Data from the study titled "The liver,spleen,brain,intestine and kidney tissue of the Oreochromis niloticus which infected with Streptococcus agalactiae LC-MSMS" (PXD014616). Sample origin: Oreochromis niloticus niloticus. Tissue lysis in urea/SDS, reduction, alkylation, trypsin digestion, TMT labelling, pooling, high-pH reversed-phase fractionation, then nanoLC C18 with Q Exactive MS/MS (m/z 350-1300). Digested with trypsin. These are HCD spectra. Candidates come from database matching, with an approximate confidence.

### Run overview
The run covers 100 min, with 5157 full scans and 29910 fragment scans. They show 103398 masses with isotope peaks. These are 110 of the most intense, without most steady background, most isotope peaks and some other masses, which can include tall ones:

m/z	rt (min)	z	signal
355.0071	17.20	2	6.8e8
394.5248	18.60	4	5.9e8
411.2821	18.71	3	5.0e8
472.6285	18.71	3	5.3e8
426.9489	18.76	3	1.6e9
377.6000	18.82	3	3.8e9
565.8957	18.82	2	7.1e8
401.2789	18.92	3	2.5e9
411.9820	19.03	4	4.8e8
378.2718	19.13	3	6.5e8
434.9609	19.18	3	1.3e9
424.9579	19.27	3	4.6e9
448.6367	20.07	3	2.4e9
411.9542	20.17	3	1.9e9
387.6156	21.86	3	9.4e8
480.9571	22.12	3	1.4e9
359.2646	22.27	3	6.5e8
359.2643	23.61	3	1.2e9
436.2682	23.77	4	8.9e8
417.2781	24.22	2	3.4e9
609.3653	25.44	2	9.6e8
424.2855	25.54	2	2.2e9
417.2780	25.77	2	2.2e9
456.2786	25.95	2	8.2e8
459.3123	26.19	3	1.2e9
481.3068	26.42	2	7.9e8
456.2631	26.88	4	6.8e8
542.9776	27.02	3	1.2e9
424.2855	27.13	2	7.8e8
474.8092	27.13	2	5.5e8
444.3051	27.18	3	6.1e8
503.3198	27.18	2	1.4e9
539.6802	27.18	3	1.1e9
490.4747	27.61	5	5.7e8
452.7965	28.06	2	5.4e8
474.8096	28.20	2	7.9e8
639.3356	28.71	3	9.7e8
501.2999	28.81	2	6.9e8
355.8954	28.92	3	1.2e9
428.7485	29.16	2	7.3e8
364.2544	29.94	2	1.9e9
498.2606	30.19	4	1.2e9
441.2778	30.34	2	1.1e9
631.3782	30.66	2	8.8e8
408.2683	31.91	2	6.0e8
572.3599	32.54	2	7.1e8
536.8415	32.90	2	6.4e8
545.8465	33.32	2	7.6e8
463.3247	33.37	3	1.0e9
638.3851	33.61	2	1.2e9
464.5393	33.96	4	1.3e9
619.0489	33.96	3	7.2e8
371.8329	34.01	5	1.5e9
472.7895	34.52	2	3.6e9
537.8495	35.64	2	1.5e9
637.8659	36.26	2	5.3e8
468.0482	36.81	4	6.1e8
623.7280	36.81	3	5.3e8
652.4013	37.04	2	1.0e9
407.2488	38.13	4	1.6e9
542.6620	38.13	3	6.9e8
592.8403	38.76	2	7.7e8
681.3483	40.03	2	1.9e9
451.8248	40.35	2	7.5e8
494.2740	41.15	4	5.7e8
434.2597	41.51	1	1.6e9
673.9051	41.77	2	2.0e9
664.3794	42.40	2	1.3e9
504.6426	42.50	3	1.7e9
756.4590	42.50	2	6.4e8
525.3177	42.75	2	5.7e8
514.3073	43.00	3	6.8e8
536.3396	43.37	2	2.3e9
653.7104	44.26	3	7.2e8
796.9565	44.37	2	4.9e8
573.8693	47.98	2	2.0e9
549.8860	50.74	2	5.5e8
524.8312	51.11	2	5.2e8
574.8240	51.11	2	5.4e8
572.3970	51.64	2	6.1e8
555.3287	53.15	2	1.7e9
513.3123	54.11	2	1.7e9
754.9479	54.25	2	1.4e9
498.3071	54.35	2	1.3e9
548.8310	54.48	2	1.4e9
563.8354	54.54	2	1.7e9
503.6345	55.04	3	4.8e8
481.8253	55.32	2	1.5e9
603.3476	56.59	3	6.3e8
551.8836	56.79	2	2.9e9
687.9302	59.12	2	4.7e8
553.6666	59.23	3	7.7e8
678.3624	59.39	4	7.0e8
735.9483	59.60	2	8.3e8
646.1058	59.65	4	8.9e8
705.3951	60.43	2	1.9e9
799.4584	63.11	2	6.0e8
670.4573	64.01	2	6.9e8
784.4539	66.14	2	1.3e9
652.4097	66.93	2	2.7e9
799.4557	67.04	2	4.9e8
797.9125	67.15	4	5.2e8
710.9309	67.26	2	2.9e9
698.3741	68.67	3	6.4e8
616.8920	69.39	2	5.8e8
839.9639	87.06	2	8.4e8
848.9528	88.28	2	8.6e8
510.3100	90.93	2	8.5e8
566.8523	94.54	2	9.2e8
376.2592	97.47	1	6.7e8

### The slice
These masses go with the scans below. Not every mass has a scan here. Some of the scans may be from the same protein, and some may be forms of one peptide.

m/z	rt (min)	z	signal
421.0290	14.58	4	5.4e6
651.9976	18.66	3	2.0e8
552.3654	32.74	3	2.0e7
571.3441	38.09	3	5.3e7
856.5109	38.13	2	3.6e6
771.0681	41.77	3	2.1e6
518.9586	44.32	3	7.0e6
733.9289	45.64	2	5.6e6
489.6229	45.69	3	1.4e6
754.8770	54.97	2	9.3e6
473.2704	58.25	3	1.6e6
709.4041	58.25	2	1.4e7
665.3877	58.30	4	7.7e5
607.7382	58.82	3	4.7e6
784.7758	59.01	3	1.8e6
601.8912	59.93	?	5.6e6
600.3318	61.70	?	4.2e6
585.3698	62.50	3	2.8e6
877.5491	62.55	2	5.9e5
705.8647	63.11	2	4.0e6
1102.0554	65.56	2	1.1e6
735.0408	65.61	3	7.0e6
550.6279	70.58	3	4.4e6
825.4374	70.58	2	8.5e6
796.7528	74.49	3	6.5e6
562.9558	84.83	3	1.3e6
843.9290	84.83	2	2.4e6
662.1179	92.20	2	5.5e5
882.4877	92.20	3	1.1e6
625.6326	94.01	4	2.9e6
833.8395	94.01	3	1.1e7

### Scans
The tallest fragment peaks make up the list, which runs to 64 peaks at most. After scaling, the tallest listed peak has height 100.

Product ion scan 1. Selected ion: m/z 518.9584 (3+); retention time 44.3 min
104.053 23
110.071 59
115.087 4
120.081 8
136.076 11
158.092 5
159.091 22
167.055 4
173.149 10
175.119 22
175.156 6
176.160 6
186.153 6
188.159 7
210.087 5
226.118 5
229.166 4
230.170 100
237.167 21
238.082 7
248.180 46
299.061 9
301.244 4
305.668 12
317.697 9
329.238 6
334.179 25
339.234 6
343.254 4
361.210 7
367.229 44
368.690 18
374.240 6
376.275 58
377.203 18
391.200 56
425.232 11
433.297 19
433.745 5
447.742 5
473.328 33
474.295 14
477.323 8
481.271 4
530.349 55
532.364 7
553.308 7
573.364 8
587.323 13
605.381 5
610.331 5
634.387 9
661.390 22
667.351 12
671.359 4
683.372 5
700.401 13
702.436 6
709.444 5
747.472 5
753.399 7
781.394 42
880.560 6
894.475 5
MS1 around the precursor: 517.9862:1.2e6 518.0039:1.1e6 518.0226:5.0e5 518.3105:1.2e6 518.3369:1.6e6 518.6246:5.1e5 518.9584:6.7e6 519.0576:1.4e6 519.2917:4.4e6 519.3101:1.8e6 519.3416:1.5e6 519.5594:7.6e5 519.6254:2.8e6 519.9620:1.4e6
Candidates:
#1 [TMT6plex]-HWGGNIMGPK[TMT6plex] [secure]
Marked peaks: 376.275 y1, 473.328 y2, 237.167 y2^2, 530.349 y3, 661.390 y4, 367.229 b1, 553.308 b2, 610.331 b3, 305.668 b3^2, 667.351 b4, 334.179 b4^2, 781.394 b5, 391.200 b5^2, 894.475 b6, 447.742 b6^2, 339.234 a1, 753.399 a5, 104.053 imm. M, 110.071 imm. H, 159.091 imm. W, 230.170 tag ion

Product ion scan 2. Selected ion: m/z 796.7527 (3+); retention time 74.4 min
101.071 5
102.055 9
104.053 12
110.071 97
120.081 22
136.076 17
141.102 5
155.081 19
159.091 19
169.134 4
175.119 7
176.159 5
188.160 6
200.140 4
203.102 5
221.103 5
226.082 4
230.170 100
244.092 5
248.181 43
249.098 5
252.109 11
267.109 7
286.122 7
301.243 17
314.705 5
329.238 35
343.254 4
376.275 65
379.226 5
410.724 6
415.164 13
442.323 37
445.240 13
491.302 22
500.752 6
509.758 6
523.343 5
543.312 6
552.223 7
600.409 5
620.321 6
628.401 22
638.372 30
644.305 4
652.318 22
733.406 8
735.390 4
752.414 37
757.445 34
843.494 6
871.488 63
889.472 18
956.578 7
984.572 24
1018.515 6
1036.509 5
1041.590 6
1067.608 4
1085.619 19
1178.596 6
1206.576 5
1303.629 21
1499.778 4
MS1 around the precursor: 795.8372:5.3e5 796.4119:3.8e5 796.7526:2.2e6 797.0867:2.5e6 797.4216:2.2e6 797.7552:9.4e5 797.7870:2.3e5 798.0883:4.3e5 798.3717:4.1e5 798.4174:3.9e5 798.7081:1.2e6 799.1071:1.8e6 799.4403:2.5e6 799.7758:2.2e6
Candidates:
#1 [TMT6plex]-VLWENITPGMEHNFDK[TMT6plex] [secure]
Marked peaks: 376.275 y1, 491.302 y2, 638.372 y3, 752.414 y4, 889.472 y5, 445.240 y5^2, 1018.515 y6, 509.758 y6^2, 1206.576 y8, 1303.629 y9, 652.318 y9^2, 329.238 b1, 442.323 b2, 628.401 b3, 757.445 b4, 871.488 b5, 984.572 b6, 1085.619 b7, 1499.778 b11, 735.390 y4-NH3, 500.752 y6-H2O^2, 1067.608 b7-H2O, 301.243 a1, 600.409 a3, 843.494 a5, 956.578 a6, 155.081 int. PG, 226.082 int. EN-H2O, 244.092 int. EN, 249.098 int. EH-H2O, 252.109 int. HN, 267.109 int. EH, 286.122 int. PGM, 415.164 int. PGME, 552.223 int. PGMEH, 102.055 imm. E, 104.053 imm. M, 110.071 imm. H, 120.081 imm. F, 159.091 imm. W, 230.170 tag ion

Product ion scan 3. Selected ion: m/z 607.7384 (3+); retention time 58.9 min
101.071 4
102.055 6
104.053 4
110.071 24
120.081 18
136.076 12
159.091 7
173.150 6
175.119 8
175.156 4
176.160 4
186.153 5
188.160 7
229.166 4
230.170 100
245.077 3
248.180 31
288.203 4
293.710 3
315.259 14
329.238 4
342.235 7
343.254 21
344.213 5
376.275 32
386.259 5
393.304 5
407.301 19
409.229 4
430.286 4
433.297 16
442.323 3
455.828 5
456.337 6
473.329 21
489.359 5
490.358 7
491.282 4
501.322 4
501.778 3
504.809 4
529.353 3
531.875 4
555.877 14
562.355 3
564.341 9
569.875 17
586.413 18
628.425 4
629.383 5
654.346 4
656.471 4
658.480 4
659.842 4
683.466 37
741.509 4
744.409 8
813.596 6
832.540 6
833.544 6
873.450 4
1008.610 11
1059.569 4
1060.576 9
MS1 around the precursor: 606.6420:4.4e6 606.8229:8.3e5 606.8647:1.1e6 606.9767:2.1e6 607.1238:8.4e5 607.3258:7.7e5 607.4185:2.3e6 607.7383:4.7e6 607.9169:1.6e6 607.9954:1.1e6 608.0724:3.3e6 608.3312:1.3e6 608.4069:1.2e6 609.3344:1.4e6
Candidates:
#1 [TMT6plex]-IIK[TMT6plex]PPMPPIK[TMT6plex] [secure]
Marked peaks: 376.275 y1, 489.359 y2, 586.413 y3, 293.710 y3^2, 683.466 y4, 342.235 y4^2, 1008.610 y7, 504.809 y7^2, 343.254 b1, 456.337 b2, 813.596 b3, 407.301 b3^2, 455.828 b4^2, 569.875 b6^2, 315.259 a1, 104.053 imm. M, 230.170 tag ion

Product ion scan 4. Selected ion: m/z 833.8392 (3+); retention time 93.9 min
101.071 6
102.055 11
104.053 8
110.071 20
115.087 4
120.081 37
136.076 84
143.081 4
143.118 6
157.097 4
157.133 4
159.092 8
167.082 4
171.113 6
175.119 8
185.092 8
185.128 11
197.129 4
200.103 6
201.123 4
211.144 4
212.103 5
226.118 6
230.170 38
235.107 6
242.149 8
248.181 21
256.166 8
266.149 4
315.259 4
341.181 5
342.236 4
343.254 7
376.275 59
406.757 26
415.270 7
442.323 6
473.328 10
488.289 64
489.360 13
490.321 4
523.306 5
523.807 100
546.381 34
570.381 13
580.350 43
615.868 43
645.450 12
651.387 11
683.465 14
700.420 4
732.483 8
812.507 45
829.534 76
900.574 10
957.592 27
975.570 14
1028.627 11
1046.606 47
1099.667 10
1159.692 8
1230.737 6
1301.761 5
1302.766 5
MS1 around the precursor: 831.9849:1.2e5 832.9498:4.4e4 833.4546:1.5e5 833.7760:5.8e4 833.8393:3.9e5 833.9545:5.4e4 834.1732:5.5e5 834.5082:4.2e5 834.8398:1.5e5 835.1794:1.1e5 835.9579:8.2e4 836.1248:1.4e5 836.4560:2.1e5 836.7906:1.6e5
Candidates:
#1 [TMT6plex]-LVQIEYALAAVAAGAPSVGIK[TMT6plex] [secure]
Marked peaks: 376.275 y1, 489.360 y2, 546.381 y3, 645.450 y4, 732.483 y5, 829.534 y6, 415.270 y6^2, 900.574 y7, 957.592 y8, 1028.627 y9, 1099.667 y10, 343.254 b1, 442.323 b2, 570.381 b3, 683.465 b4, 812.507 b5, 975.570 b6, 1046.606 b7, 1159.692 b8, 1230.737 b9, 1301.761 b10, 406.757 y6-NH3^2, 315.259 a1, 115.087 int. AA-CO, 143.081 int. AA, 143.118 int. AV-CO, 157.097 int. VG, 157.133 int. AL-CO, 167.082 int. PS-H2O, 171.113 int. AV, 185.092 int. PS, 185.128 int. AL, 200.103 int. AAG, 226.118 int. GAP, 235.107 int. YA, 242.149 int. QI, 256.166 int. ALA, 341.181 int. PSVG, 101.071 imm. Q, 102.055 imm. E, 136.076 imm. Y, 230.170 tag ion, 1302.766 b10 isotope

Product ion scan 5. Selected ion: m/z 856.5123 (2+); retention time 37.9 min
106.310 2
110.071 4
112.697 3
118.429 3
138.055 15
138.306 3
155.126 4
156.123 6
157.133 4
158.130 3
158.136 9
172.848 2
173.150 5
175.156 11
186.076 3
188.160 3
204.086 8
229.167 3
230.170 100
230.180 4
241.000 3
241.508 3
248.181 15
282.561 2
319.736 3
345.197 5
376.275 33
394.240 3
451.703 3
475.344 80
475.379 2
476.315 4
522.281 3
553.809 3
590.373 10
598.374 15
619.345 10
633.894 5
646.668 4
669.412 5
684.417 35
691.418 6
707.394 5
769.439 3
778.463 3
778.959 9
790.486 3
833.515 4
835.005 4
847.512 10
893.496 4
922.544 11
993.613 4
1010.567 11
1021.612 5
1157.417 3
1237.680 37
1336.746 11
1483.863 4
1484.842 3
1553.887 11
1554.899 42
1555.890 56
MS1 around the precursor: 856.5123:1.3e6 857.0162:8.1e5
Candidates:
#1 [TMT6plex]-DK[TMT6plex]GYVTDVK[TMT6plex] [secure]
Marked peaks: 376.275 y1, 475.344 y2, 590.373 y3, 691.418 y4, 790.486 y5, 1010.567 y7, 684.417 y8^2, 345.197 b1, 922.544 b4, 1021.612 b5, 1237.680 b7, 619.345 b7^2, 1336.746 b8, 993.613 a5, 847.512 parent-H2O^2, 230.170 tag ion

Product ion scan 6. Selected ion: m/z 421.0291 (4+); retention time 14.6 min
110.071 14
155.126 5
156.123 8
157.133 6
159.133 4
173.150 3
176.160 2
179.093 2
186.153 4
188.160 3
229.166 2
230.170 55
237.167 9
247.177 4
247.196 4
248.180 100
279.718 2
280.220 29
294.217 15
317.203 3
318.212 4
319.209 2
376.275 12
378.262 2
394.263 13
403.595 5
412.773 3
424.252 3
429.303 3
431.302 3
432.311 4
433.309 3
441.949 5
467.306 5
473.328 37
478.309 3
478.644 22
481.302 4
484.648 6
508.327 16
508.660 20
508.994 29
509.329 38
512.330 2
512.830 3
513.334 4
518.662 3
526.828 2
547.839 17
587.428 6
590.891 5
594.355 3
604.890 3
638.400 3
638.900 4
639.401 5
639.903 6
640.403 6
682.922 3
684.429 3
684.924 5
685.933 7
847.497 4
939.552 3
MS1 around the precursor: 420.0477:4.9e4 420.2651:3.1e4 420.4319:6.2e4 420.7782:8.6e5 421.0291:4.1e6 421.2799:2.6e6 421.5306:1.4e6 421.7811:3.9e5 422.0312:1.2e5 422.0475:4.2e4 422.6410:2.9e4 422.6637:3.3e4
Candidates: unassigned

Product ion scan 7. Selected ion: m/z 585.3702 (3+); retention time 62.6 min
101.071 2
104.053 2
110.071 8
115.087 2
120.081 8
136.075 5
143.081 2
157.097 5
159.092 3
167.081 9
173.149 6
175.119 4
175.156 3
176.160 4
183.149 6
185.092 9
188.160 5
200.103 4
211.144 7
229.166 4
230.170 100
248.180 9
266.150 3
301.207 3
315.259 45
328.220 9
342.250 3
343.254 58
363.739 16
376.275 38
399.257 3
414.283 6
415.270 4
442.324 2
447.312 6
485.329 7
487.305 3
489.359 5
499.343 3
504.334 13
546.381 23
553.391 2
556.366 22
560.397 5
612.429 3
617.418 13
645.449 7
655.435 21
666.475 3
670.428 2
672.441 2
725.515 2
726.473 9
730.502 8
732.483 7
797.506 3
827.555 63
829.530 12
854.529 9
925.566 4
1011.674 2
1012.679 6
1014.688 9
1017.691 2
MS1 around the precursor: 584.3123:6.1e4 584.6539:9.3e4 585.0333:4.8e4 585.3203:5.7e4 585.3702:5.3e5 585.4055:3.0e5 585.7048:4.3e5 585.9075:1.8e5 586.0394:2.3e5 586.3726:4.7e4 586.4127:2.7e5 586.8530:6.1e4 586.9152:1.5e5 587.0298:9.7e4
Against scan 4, this peptide measures about 745.41 Da lighter. The peaks in common include scan 4's y1, y2, y3, y4, y5, y6 and y6^2. Moved by the same mass: that scan's b7 to 301.207 (b1 here), b9 to 485.329 (b3 here), b10 to 556.366 (b4 here).
Candidates:
#1 [TMT6plex]-ALAAVAAGAPSVGIK[TMT6plex] [secure]
Marked peaks: 376.275 y1, 489.359 y2, 546.381 y3, 645.449 y4, 732.483 y5, 829.530 y6, 415.270 y6^2, 301.207 b1, 485.329 b3, 556.366 b4, 655.435 b5, 726.473 b6, 797.506 b7, 854.529 b8, 925.566 b9, 200.103 int. AAG, 230.170 tag ion

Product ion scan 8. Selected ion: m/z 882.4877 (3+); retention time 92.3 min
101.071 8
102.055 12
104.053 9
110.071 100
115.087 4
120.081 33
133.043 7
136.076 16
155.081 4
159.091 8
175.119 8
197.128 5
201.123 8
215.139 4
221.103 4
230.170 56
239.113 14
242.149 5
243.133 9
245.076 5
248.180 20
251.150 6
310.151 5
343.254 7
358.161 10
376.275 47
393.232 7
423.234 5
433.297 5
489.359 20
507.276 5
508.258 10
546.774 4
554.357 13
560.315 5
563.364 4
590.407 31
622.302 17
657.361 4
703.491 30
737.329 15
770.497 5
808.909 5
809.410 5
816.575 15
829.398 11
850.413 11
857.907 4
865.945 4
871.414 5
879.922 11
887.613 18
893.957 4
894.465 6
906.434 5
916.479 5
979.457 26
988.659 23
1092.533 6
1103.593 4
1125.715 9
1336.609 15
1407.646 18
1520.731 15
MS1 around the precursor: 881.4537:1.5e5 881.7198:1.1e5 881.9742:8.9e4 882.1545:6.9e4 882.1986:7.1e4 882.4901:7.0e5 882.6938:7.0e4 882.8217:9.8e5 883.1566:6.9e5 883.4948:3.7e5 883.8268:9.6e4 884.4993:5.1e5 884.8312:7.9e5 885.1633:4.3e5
Candidates:
#1 [TMT6plex]-YNN[Deamidated]DLELEDAIHTAILTLK[TMT6plex] [uncertain]
#2 [TMT6plex]-YN[Deamidated]NDLELEDAIHTAILTLK[TMT6plex] [outside chance]
Marked peaks (best match): 376.275 y1, 489.359 y2, 590.407 y3, 703.491 y4, 816.575 y5, 887.613 y6, 988.659 y7, 1125.715 y8, 563.364 y8^2, 393.232 b1, 507.276 b2, 622.302 b3, 737.329 b4, 850.413 b5, 979.457 b6, 1092.533 b7, 1336.609 b9, 1407.646 b10, 1520.731 b11, 829.398 b12^2, 879.922 b13^2, 554.357 y8-H2O^2, 871.414 b13-NH3^2, 906.434 b14-H2O^2, 197.128 int. LT-H2O, 215.139 int. LT, 221.103 int. HT-H2O, 239.113 int. HT, 243.133 int. LE, 245.076 int. ED, 251.150 int. IH, 310.151 int. HTA, 358.161 int. DLE, 423.234 int. AIHT, 102.055 imm. E, 110.071 imm. H, 136.076 imm. Y, 230.170 tag ion

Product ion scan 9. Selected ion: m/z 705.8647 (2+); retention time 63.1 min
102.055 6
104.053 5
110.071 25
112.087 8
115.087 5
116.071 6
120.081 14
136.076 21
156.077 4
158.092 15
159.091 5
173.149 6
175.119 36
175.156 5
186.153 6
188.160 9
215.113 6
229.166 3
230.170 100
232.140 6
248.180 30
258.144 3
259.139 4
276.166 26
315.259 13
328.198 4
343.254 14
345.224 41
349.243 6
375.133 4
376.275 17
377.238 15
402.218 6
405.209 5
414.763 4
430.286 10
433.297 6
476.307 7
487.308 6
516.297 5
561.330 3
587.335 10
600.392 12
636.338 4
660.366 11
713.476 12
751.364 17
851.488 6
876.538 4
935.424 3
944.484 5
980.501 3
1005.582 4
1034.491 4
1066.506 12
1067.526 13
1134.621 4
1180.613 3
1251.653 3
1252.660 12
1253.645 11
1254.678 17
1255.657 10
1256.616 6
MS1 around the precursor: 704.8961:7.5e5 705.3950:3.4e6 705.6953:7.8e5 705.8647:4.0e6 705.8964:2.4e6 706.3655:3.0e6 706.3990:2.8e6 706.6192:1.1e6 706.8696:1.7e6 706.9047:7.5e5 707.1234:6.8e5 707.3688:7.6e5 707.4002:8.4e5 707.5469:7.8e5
Candidates:
#1 [TMT6plex]-FVC[Carbamidomethyl]DVTDLGR [secure]
Marked peaks: 175.119 y1, 232.140 y2, 345.224 y3, 660.366 y6, 935.424 y8, 1034.491 y9, 377.238 b1, 476.307 b2, 636.338 b3, 751.364 b4, 1066.506 b7, 158.092 y1-NH3, 215.113 y2-NH3, 328.198 y3-NH3, 349.243 a1, 375.133 int. VC[Carbamidomethyl]D, 112.087 imm. R-NH3, 120.081 imm. F, 230.170 tag ion
Probable second peptide in the scan: [TMT6plex]-ISGLIYEETR [z=2] - 276.166 y2, 405.209 y3, 430.286 b2, 487.308 b3, 600.392 b4, 713.476 b5, 876.538 b6, 980.501 y8, 1005.582 b7, 1134.621 b8

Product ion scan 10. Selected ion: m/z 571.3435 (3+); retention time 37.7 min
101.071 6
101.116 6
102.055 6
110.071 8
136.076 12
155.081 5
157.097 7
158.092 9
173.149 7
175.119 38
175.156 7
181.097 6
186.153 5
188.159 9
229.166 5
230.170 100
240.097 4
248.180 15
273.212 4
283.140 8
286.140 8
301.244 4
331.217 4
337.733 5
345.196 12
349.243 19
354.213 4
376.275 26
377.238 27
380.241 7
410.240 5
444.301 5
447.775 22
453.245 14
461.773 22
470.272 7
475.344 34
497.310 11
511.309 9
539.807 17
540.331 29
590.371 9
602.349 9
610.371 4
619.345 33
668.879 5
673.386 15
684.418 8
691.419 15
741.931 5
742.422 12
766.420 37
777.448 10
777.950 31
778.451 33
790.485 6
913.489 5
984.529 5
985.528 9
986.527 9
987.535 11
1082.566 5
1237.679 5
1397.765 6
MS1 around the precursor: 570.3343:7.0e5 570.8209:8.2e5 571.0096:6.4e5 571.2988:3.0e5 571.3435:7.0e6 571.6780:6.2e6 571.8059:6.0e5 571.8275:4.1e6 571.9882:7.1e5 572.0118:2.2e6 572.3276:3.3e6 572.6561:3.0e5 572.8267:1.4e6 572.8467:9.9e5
Same neutral mass as scan 5, in a different charge state and at about the same time. Shared peaks include scan 5's b7, b7^2, y1, y2, y3, y4, y5 and y8^2.
Candidates:
#1 [TMT6plex]-DK[TMT6plex]GYVTDVK[TMT6plex] [secure]
Marked peaks: 376.275 y1, 475.344 y2, 590.371 y3, 691.419 y4, 790.485 y5, 684.418 y8^2, 345.196 b1, 380.241 b3^2, 461.773 b4^2, 511.309 b5^2, 1237.679 b7, 619.345 b7^2, 668.879 b8^2, 136.076 imm. Y, 230.170 tag ion

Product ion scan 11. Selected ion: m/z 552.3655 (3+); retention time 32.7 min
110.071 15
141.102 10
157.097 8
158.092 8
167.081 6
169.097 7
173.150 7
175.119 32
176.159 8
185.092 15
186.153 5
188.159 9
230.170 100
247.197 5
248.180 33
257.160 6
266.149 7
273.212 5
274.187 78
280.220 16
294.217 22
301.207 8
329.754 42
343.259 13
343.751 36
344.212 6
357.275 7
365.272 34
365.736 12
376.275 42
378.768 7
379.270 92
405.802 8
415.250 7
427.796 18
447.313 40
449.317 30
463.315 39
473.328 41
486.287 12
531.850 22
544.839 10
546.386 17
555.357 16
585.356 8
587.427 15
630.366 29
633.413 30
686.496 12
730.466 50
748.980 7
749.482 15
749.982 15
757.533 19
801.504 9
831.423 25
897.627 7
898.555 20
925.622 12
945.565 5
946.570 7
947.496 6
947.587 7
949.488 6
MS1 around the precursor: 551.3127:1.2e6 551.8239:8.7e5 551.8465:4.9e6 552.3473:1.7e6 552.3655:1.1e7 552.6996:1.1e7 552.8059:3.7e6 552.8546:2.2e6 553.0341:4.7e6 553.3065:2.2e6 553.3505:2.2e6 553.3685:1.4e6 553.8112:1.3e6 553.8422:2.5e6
Candidates:
#1 [TMT6plex]-K[TMT6plex]VAPAPSVAK[TMT6plex] [secure]
Marked peaks: 376.275 y1, 447.313 y2, 546.386 y3, 633.413 y4, 730.466 y5, 365.736 y5^2, 801.504 y6, 898.555 y7, 587.427 b1, 294.217 b1^2, 686.496 b2, 343.751 b2^2, 757.533 b3, 379.270 b3^2, 427.796 b4^2, 925.622 b5, 463.315 b5^2, 555.357 b7^2, 897.627 a5, 266.149 int. PAP, 230.170 tag ion

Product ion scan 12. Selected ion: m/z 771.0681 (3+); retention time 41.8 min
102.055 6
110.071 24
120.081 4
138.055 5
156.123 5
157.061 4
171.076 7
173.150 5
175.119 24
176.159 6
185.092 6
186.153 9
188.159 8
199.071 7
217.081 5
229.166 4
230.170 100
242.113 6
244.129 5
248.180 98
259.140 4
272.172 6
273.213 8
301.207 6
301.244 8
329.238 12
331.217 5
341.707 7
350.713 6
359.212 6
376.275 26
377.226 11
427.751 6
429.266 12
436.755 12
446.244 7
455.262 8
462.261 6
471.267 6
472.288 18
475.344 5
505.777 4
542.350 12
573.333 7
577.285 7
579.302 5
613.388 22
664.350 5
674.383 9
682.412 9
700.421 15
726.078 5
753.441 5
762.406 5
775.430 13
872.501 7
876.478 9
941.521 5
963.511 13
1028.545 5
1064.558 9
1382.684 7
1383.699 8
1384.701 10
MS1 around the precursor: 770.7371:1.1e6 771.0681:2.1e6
Candidates:
#1 [TMT6plex]-AQLASATSSEATSTTTTPVTR at M+1 [secure]
Marked peaks: 175.119 y1, 472.288 y4, 573.333 y5, 674.383 y6, 775.430 y7, 876.478 y8, 963.511 y9, 1064.558 y10, 301.207 b1, 429.266 b2, 542.350 b3, 613.388 b4, 700.421 b5, 872.501 b7, 259.140 y2-NH3, 455.262 y4-NH3, 682.412 b5-H2O, 753.441 b6-H2O, 941.521 b8-H2O, 273.213 a1, 102.055 imm. E, 230.170 tag ion

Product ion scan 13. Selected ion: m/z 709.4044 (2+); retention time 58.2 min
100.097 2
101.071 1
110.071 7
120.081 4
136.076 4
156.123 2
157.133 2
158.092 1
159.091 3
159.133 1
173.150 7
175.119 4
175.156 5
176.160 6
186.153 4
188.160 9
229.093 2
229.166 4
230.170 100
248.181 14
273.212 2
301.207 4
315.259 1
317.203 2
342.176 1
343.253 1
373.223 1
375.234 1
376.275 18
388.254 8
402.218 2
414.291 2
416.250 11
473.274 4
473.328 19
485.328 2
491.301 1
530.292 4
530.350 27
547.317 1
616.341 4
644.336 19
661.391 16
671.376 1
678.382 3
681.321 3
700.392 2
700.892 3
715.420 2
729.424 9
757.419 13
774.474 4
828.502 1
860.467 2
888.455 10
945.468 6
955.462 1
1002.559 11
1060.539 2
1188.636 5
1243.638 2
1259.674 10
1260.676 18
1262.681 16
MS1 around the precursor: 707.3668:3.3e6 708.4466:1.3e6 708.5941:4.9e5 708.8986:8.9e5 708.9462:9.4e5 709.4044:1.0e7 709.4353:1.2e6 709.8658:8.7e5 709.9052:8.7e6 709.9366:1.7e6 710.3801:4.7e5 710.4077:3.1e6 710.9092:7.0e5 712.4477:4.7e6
Compared with scan 1, the neutral mass is about 137.06 Da lighter. Recurring here: that scan's y1, y2, y3 and y4. Shifted by that mass: that scan's b2 to 416.250 (b1 here), b3 to 473.274 (b2 here), b4 to 530.292 (b3 here), b5 to 644.336 (b4 here), b6 to 757.419 (b5 here).
Candidates:
#1 [TMT6plex]-WGGNIMGPK[TMT6plex] [secure]
Marked peaks: 376.275 y1, 473.328 y2, 530.350 y3, 661.391 y4, 774.474 y5, 1002.559 y8, 416.250 b1, 473.274 b2, 530.292 b3, 644.336 b4, 757.419 b5, 888.455 b6, 388.254 a1, 616.341 a4, 729.424 a5, 860.467 a6, 700.392 parent-H2O^2, 700.892 parent-NH3^2, 229.093 int. GGN, 342.176 int. GGNI, 159.091 imm. W, 230.170 tag ion

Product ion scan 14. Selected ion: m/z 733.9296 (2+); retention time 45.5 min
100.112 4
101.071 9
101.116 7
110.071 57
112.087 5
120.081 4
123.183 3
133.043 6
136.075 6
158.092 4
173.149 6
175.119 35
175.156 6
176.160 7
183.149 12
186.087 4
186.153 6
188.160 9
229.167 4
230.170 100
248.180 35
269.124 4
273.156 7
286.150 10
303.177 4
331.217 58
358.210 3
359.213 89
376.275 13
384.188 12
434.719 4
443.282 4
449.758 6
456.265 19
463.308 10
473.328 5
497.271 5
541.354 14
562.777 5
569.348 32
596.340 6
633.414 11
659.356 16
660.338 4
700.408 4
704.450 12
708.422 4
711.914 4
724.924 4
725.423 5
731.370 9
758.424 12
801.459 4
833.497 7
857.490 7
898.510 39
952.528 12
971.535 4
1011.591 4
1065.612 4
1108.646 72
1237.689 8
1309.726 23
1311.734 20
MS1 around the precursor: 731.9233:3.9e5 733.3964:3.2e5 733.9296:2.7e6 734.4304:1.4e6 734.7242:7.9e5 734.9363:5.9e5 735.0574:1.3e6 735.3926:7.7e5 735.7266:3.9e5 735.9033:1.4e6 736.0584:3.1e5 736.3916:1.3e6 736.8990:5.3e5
Candidates:
#1 [TMT6plex]-EPIPTGQLVQR [secure]
Marked peaks: 175.119 y1, 303.177 y2, 700.408 y6, 801.459 y7, 898.510 y8, 449.758 y8^2, 1011.591 y9, 1108.646 y10, 359.213 b1, 456.265 b2, 569.348 b3, 952.528 b7, 1065.612 b8, 158.092 y1-NH3, 286.150 y2-NH3, 331.217 a1, 541.354 a3, 724.924 parent-H2O^2, 725.423 parent-NH3^2, 186.087 int. GQ, 384.188 int. PTGQ, 497.271 int. PTGQL, 596.340 int. PTGQLV, 101.071 imm. Q, 112.087 imm. R-NH3, 230.170 tag ion

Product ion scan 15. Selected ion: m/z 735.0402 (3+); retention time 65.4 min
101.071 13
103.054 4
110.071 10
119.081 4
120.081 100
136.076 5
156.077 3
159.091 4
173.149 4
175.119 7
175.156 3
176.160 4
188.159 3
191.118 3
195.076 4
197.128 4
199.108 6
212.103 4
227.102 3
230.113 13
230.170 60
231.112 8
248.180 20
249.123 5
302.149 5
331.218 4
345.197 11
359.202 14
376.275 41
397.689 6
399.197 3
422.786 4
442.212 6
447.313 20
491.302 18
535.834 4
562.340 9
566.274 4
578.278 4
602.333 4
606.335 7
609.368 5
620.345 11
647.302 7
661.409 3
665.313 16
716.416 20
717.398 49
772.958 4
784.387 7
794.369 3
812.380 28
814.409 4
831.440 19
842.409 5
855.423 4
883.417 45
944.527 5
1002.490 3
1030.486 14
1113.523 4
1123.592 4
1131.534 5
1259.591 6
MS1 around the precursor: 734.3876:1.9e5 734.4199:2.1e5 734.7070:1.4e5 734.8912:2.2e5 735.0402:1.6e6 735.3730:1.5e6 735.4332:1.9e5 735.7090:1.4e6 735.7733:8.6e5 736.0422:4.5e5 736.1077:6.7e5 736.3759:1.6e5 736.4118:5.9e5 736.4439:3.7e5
Candidates:
#1 [TMT6plex]-TC[Carbamidomethyl]SSFAFTQINPEDK[TMT6plex] [secure]
Marked peaks: 376.275 y1, 491.302 y2, 620.345 y3, 717.398 y4, 359.202 y4^2, 831.440 y5, 944.527 y6, 331.218 b1, 578.278 b3, 665.313 b4, 812.380 b5, 883.417 b6, 1030.486 b7, 1131.534 b8, 1259.591 b9, 602.333 y3-H2O, 814.409 y5-NH3, 647.302 b4-H2O, 794.369 b5-H2O, 1113.523 b8-H2O, 784.387 a5, 855.423 a6, 1002.490 a7, 199.108 int. PE-CO, 212.103 int. NP, 227.102 int. PE, 230.113 int. TQ, 231.112 int. FT-H2O, 249.123 int. FT, 101.071 imm. Q, 120.081 imm. F, 230.170 tag ion

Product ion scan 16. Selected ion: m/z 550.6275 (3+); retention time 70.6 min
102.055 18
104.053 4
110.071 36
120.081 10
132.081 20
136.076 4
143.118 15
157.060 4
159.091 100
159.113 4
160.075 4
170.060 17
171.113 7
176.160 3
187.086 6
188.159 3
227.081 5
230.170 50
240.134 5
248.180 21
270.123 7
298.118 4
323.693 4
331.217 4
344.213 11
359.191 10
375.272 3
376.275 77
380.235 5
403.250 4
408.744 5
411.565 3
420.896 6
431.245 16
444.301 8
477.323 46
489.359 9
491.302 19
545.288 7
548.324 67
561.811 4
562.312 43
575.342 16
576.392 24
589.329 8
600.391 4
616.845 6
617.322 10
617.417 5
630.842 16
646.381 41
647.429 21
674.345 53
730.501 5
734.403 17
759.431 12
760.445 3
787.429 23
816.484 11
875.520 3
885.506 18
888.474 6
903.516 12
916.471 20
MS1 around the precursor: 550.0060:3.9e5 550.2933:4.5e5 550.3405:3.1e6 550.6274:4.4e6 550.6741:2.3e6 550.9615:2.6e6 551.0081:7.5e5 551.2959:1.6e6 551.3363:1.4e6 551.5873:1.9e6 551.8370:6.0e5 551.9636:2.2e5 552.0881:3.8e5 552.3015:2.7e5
Candidates:
#1 [TMT6plex]-NSWGLEWGDK[TMT6plex] [secure]
Marked peaks: 376.275 y1, 491.302 y2, 548.324 y3, 734.403 y4, 344.213 b1, 431.245 b2, 617.322 b3, 674.345 b4, 787.429 b5, 916.471 b6, 359.191 y4-NH3^2, 403.250 a2, 589.329 a3, 759.431 a5, 888.474 a6, 143.118 int. GL-CO, 171.113 int. GL, 102.055 imm. E, 159.091 imm. W, 230.170 tag ion

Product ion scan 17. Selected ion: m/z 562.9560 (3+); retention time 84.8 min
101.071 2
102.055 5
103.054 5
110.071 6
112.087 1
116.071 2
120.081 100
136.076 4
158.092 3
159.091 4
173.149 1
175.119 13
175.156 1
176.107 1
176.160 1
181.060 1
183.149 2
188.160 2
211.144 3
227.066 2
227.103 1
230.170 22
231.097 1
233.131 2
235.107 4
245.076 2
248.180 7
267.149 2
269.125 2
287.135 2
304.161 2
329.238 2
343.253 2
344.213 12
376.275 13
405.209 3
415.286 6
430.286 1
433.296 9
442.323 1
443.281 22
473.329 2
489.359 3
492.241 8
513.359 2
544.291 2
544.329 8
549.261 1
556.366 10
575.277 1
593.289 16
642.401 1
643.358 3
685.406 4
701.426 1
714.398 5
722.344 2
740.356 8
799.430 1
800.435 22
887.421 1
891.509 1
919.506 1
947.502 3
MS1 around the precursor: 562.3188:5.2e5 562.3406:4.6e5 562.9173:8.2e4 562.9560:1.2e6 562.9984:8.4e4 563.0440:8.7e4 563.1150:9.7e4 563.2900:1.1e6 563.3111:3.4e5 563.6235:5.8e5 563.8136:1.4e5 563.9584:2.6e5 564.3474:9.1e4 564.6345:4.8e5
Candidates:
#1 [TMT6plex]-NVLEDFFTSTER [secure]
Marked peaks: 175.119 y1, 304.161 y2, 405.209 y3, 492.241 y4, 593.289 y5, 740.356 y6, 887.421 y7, 344.213 b1, 443.281 b2, 556.366 b3, 685.406 b4, 800.435 b5, 947.502 b6, 158.092 y1-NH3, 287.135 y2-NH3, 575.277 y5-H2O, 722.344 y6-H2O, 415.286 a2, 919.506 a6, 227.066 int. ED-H2O, 231.097 int. TE, 245.076 int. ED, 102.055 imm. E, 112.087 imm. R-NH3, 120.081 imm. F, 230.170 tag ion

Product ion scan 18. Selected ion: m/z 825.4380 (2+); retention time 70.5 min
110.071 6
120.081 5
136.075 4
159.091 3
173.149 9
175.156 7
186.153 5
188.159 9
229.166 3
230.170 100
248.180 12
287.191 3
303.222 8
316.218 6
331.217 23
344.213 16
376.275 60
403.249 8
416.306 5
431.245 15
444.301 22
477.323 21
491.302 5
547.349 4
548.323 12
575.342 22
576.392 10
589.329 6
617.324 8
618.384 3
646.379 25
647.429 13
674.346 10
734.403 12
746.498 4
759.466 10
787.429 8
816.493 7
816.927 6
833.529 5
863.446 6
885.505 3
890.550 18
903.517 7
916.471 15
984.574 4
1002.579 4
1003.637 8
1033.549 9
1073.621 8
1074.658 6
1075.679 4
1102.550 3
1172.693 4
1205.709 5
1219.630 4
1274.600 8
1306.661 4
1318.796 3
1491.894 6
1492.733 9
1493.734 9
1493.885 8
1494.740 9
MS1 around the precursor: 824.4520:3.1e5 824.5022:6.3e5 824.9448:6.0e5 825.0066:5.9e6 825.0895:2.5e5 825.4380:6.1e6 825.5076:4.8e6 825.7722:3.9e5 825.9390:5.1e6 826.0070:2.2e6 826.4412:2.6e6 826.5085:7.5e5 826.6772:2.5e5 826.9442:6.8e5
Same neutral mass as scan 16, in a different charge state and at about the same time. Recurring here: scan 16's b3, b4, b5, b6, y1, y2, y3 and y4.
Candidates:
#1 [TMT6plex]-NSWGLEWGDK[TMT6plex] [secure]
Marked peaks: 376.275 y1, 491.302 y2, 548.323 y3, 734.403 y4, 863.446 y5, 1033.549 y7, 1219.630 y8, 1306.661 y9, 344.213 b1, 431.245 b2, 617.324 b3, 674.346 b4, 787.429 b5, 916.471 b6, 1102.550 b7, 1274.600 b9, 316.218 a1, 403.249 a2, 589.329 a3, 816.927 parent-NH3^2, 159.091 imm. W, 230.170 tag ion

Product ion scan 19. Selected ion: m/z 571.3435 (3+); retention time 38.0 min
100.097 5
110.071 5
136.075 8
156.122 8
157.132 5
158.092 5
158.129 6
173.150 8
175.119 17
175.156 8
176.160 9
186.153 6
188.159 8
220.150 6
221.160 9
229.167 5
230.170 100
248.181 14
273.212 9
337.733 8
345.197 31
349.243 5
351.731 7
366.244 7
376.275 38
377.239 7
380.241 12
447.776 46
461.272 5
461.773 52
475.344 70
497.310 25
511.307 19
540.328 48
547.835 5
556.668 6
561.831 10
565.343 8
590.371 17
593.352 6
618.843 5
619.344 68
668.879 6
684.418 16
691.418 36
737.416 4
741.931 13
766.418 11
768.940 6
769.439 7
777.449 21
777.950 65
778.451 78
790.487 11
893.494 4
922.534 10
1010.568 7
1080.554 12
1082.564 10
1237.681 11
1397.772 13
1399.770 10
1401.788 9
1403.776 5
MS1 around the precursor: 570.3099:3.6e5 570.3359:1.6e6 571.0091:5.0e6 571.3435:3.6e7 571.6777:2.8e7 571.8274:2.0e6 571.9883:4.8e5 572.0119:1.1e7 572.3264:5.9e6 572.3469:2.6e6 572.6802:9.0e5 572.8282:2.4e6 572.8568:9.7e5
The same precursor as scan 10 and at about the same time. Recurring here: scan 10's b7^2, b8^2, y1, y2, y3, y4, y5 and y8^2.
Candidates:
#1 [TMT6plex]-DK[TMT6plex]GYVTDVK[TMT6plex] [secure]
Marked peaks: 376.275 y1, 475.344 y2, 590.371 y3, 691.418 y4, 790.487 y5, 1010.568 y7, 684.418 y8^2, 345.197 b1, 351.731 b2^2, 380.241 b3^2, 922.534 b4, 461.773 b4^2, 511.307 b5^2, 561.831 b6^2, 1237.681 b7, 619.344 b7^2, 668.879 b8^2, 565.343 parent-H2O^3, 136.075 imm. Y, 230.170 tag ion

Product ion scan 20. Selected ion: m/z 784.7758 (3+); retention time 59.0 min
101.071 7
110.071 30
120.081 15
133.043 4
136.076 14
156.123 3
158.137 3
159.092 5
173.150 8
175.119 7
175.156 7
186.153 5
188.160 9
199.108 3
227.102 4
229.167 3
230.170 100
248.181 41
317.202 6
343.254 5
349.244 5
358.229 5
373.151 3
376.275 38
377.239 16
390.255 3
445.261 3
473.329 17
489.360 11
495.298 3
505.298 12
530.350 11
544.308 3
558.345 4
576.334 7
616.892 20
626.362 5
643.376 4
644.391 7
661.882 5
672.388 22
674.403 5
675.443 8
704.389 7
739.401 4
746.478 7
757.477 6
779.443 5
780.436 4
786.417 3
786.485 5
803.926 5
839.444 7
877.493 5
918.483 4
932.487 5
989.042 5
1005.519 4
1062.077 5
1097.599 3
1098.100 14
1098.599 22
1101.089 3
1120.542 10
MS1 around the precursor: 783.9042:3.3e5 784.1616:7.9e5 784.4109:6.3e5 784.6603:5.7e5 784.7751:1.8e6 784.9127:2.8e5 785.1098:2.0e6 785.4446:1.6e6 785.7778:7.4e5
Candidates:
#1 [TMT6plex]-FQAQTAEDK[TMT6plex]EAWIK[TMT6plex] [secure]
Marked peaks: 376.275 y1, 489.360 y2, 675.443 y3, 746.478 y4, 616.892 y6^2, 674.403 y7^2, 377.239 b1, 505.298 b2, 576.334 b3, 704.389 b4, 1005.519 b7, 1120.542 b8, 739.401 b9^2, 803.926 b10^2, 839.444 b11^2, 932.487 b12^2, 349.244 a1, 558.345 int. K[TMT6plex]EA, 101.071 imm. Q, 120.081 imm. F, 159.092 imm. W, 230.170 tag ion

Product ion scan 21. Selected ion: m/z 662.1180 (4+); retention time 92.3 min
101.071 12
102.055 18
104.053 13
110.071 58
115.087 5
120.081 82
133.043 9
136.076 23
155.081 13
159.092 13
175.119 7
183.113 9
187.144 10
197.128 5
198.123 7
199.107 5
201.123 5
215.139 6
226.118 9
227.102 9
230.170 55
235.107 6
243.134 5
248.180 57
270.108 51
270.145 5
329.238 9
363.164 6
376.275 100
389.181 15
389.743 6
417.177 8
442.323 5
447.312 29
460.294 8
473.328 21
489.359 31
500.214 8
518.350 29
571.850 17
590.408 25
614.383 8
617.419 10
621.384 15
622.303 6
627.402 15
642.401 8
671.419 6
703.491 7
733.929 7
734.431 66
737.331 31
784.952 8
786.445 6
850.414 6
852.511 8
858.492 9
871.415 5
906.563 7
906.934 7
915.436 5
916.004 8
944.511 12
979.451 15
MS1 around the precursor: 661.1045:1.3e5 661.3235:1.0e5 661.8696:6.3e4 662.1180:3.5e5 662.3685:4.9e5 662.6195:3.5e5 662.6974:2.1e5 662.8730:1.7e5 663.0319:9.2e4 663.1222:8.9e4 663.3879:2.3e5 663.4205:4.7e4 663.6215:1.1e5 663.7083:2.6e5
Candidates:
#1 [TMT6plex]-YNN[Deamidated]DLELEDAIHTAILTLK[TMT6plex] [uncertain]
#2 [TMT6plex]-YN[Deamidated]NDLELEDAIHTAILTLK[TMT6plex] [uncertain]
Marked peaks (best match): 376.275 y1, 489.359 y2, 590.408 y3, 703.491 y4, 622.303 b3, 737.331 b4, 850.414 b5, 979.451 b6, 915.436 b14^2, 871.415 b13-NH3^2, 906.934 b14-NH3^2, 102.055 imm. E, 110.071 imm. H, 136.076 imm. Y, 230.170 tag ion

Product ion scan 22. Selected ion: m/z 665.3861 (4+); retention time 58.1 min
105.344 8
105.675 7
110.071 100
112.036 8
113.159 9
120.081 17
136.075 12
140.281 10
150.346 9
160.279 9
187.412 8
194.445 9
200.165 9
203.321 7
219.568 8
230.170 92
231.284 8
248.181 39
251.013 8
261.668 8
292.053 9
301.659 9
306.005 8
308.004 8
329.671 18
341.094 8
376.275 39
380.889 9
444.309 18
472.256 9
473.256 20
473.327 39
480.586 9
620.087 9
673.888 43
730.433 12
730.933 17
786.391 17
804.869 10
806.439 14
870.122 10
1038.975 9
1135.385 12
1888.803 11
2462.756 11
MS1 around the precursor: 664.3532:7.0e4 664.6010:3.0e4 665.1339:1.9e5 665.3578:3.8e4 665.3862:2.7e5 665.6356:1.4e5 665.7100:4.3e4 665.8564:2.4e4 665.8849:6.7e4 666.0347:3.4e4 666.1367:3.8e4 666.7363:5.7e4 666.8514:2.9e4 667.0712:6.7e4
Candidates: unknown

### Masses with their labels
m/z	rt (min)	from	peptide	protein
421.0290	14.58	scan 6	no label	-
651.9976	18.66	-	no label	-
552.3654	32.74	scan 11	[TMT6plex]-K[TMT6plex]VAPAPSVAK[TMT6plex]	RPL7A
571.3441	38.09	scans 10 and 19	[TMT6plex]-DK[TMT6plex]GYVTDVK[TMT6plex]	Cathepsin L.1 (A0A669C6R0)
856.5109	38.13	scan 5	[TMT6plex]-DK[TMT6plex]GYVTDVK[TMT6plex]	Cathepsin L.1 (A0A669C6R0)
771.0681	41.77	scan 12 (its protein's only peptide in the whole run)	[TMT6plex]-AQLASATSSEATSTTTTPVTR at M+1	TPR (rests on one peptide)
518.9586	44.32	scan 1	[TMT6plex]-HWGGNIMGPK[TMT6plex]	RPL7A
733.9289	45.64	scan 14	[TMT6plex]-EPIPTGQLVQR	PSMA2
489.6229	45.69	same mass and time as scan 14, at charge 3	[TMT6plex]-EPIPTGQLVQR	PSMA2
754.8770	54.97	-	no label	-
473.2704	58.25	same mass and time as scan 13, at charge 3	[TMT6plex]-WGGNIMGPK[TMT6plex]	RPL7A
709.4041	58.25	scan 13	[TMT6plex]-WGGNIMGPK[TMT6plex]	RPL7A
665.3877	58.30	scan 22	no label	-
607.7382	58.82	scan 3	[TMT6plex]-IIK[TMT6plex]PPMPPIK[TMT6plex]	plekho2
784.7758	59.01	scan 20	[TMT6plex]-FQAQTAEDK[TMT6plex]EAWIK[TMT6plex]	plekho2
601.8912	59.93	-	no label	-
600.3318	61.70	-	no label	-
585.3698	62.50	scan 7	[TMT6plex]-ALAAVAAGAPSVGIK[TMT6plex]	PSMA2
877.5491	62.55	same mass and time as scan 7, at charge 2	[TMT6plex]-ALAAVAAGAPSVGIK[TMT6plex]	PSMA2
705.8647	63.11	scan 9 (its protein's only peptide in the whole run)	[TMT6plex]-FVC[Carbamidomethyl]DVTDLGR	itga2b (rests on one peptide)
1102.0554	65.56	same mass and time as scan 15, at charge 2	[TMT6plex]-TC[Carbamidomethyl]SSFAFTQINPEDK[TMT6plex]	RPL7A
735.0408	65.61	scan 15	[TMT6plex]-TC[Carbamidomethyl]SSFAFTQINPEDK[TMT6plex]	RPL7A
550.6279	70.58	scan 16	[TMT6plex]-NSWGLEWGDK[TMT6plex]	Cathepsin L.1 (A0A669C6R0)
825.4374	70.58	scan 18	[TMT6plex]-NSWGLEWGDK[TMT6plex]	Cathepsin L.1 (A0A669C6R0)
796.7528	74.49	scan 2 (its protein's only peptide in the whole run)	[TMT6plex]-VLWENITPGMEHNFDK[TMT6plex]	Metalloendopeptidase (A0A669EY11) (rests on one peptide)
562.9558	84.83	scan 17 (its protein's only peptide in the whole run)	[TMT6plex]-NVLEDFFTSTER	lck (rests on one peptide)
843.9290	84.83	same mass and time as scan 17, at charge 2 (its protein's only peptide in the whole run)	[TMT6plex]-NVLEDFFTSTER	lck (rests on one peptide)
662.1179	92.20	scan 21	[TMT6plex]-YNN[Deamidated]DLELEDAIHTAILTLK[TMT6plex] (site uncertain)	PSMA2
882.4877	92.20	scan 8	[TMT6plex]-YNN[Deamidated]DLELEDAIHTAILTLK[TMT6plex] (site uncertain)	PSMA2
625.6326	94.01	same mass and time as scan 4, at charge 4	[TMT6plex]-LVQIEYALAAVAAGAPSVGIK[TMT6plex]	PSMA2
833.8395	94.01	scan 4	[TMT6plex]-LVQIEYALAAVAAGAPSVGIK[TMT6plex]	PSMA2

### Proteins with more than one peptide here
- Scans 1, 11, 13 and 15: 4 peptides of 60S ribosomal protein L7a (RPL7A, A0A669DAF1). These scans cover residues 26-35, 213-227 and 251-260 of its 281 residues.
- Scans 3 and 20: 2 peptides of Pleckstrin homology domain containing, family O member 2 (plekho2, A0A669DW34). These scans cover residues 99-112 and 222-231 of its 685 residues.
- Scans 4, 7, 8, 14 and 21: 4 peptides of Proteasome subunit alpha type (PSMA2, I3JJY5). These scans cover residues 19-39, 103-113 and 178-196 of its 234 residues.
- Scans 5, 10, 16, 18 and 19: 2 peptides of Cathepsin L.1 (A0A669C6R0). These scans cover residues 155-163 and 360-369 of its 393 residues.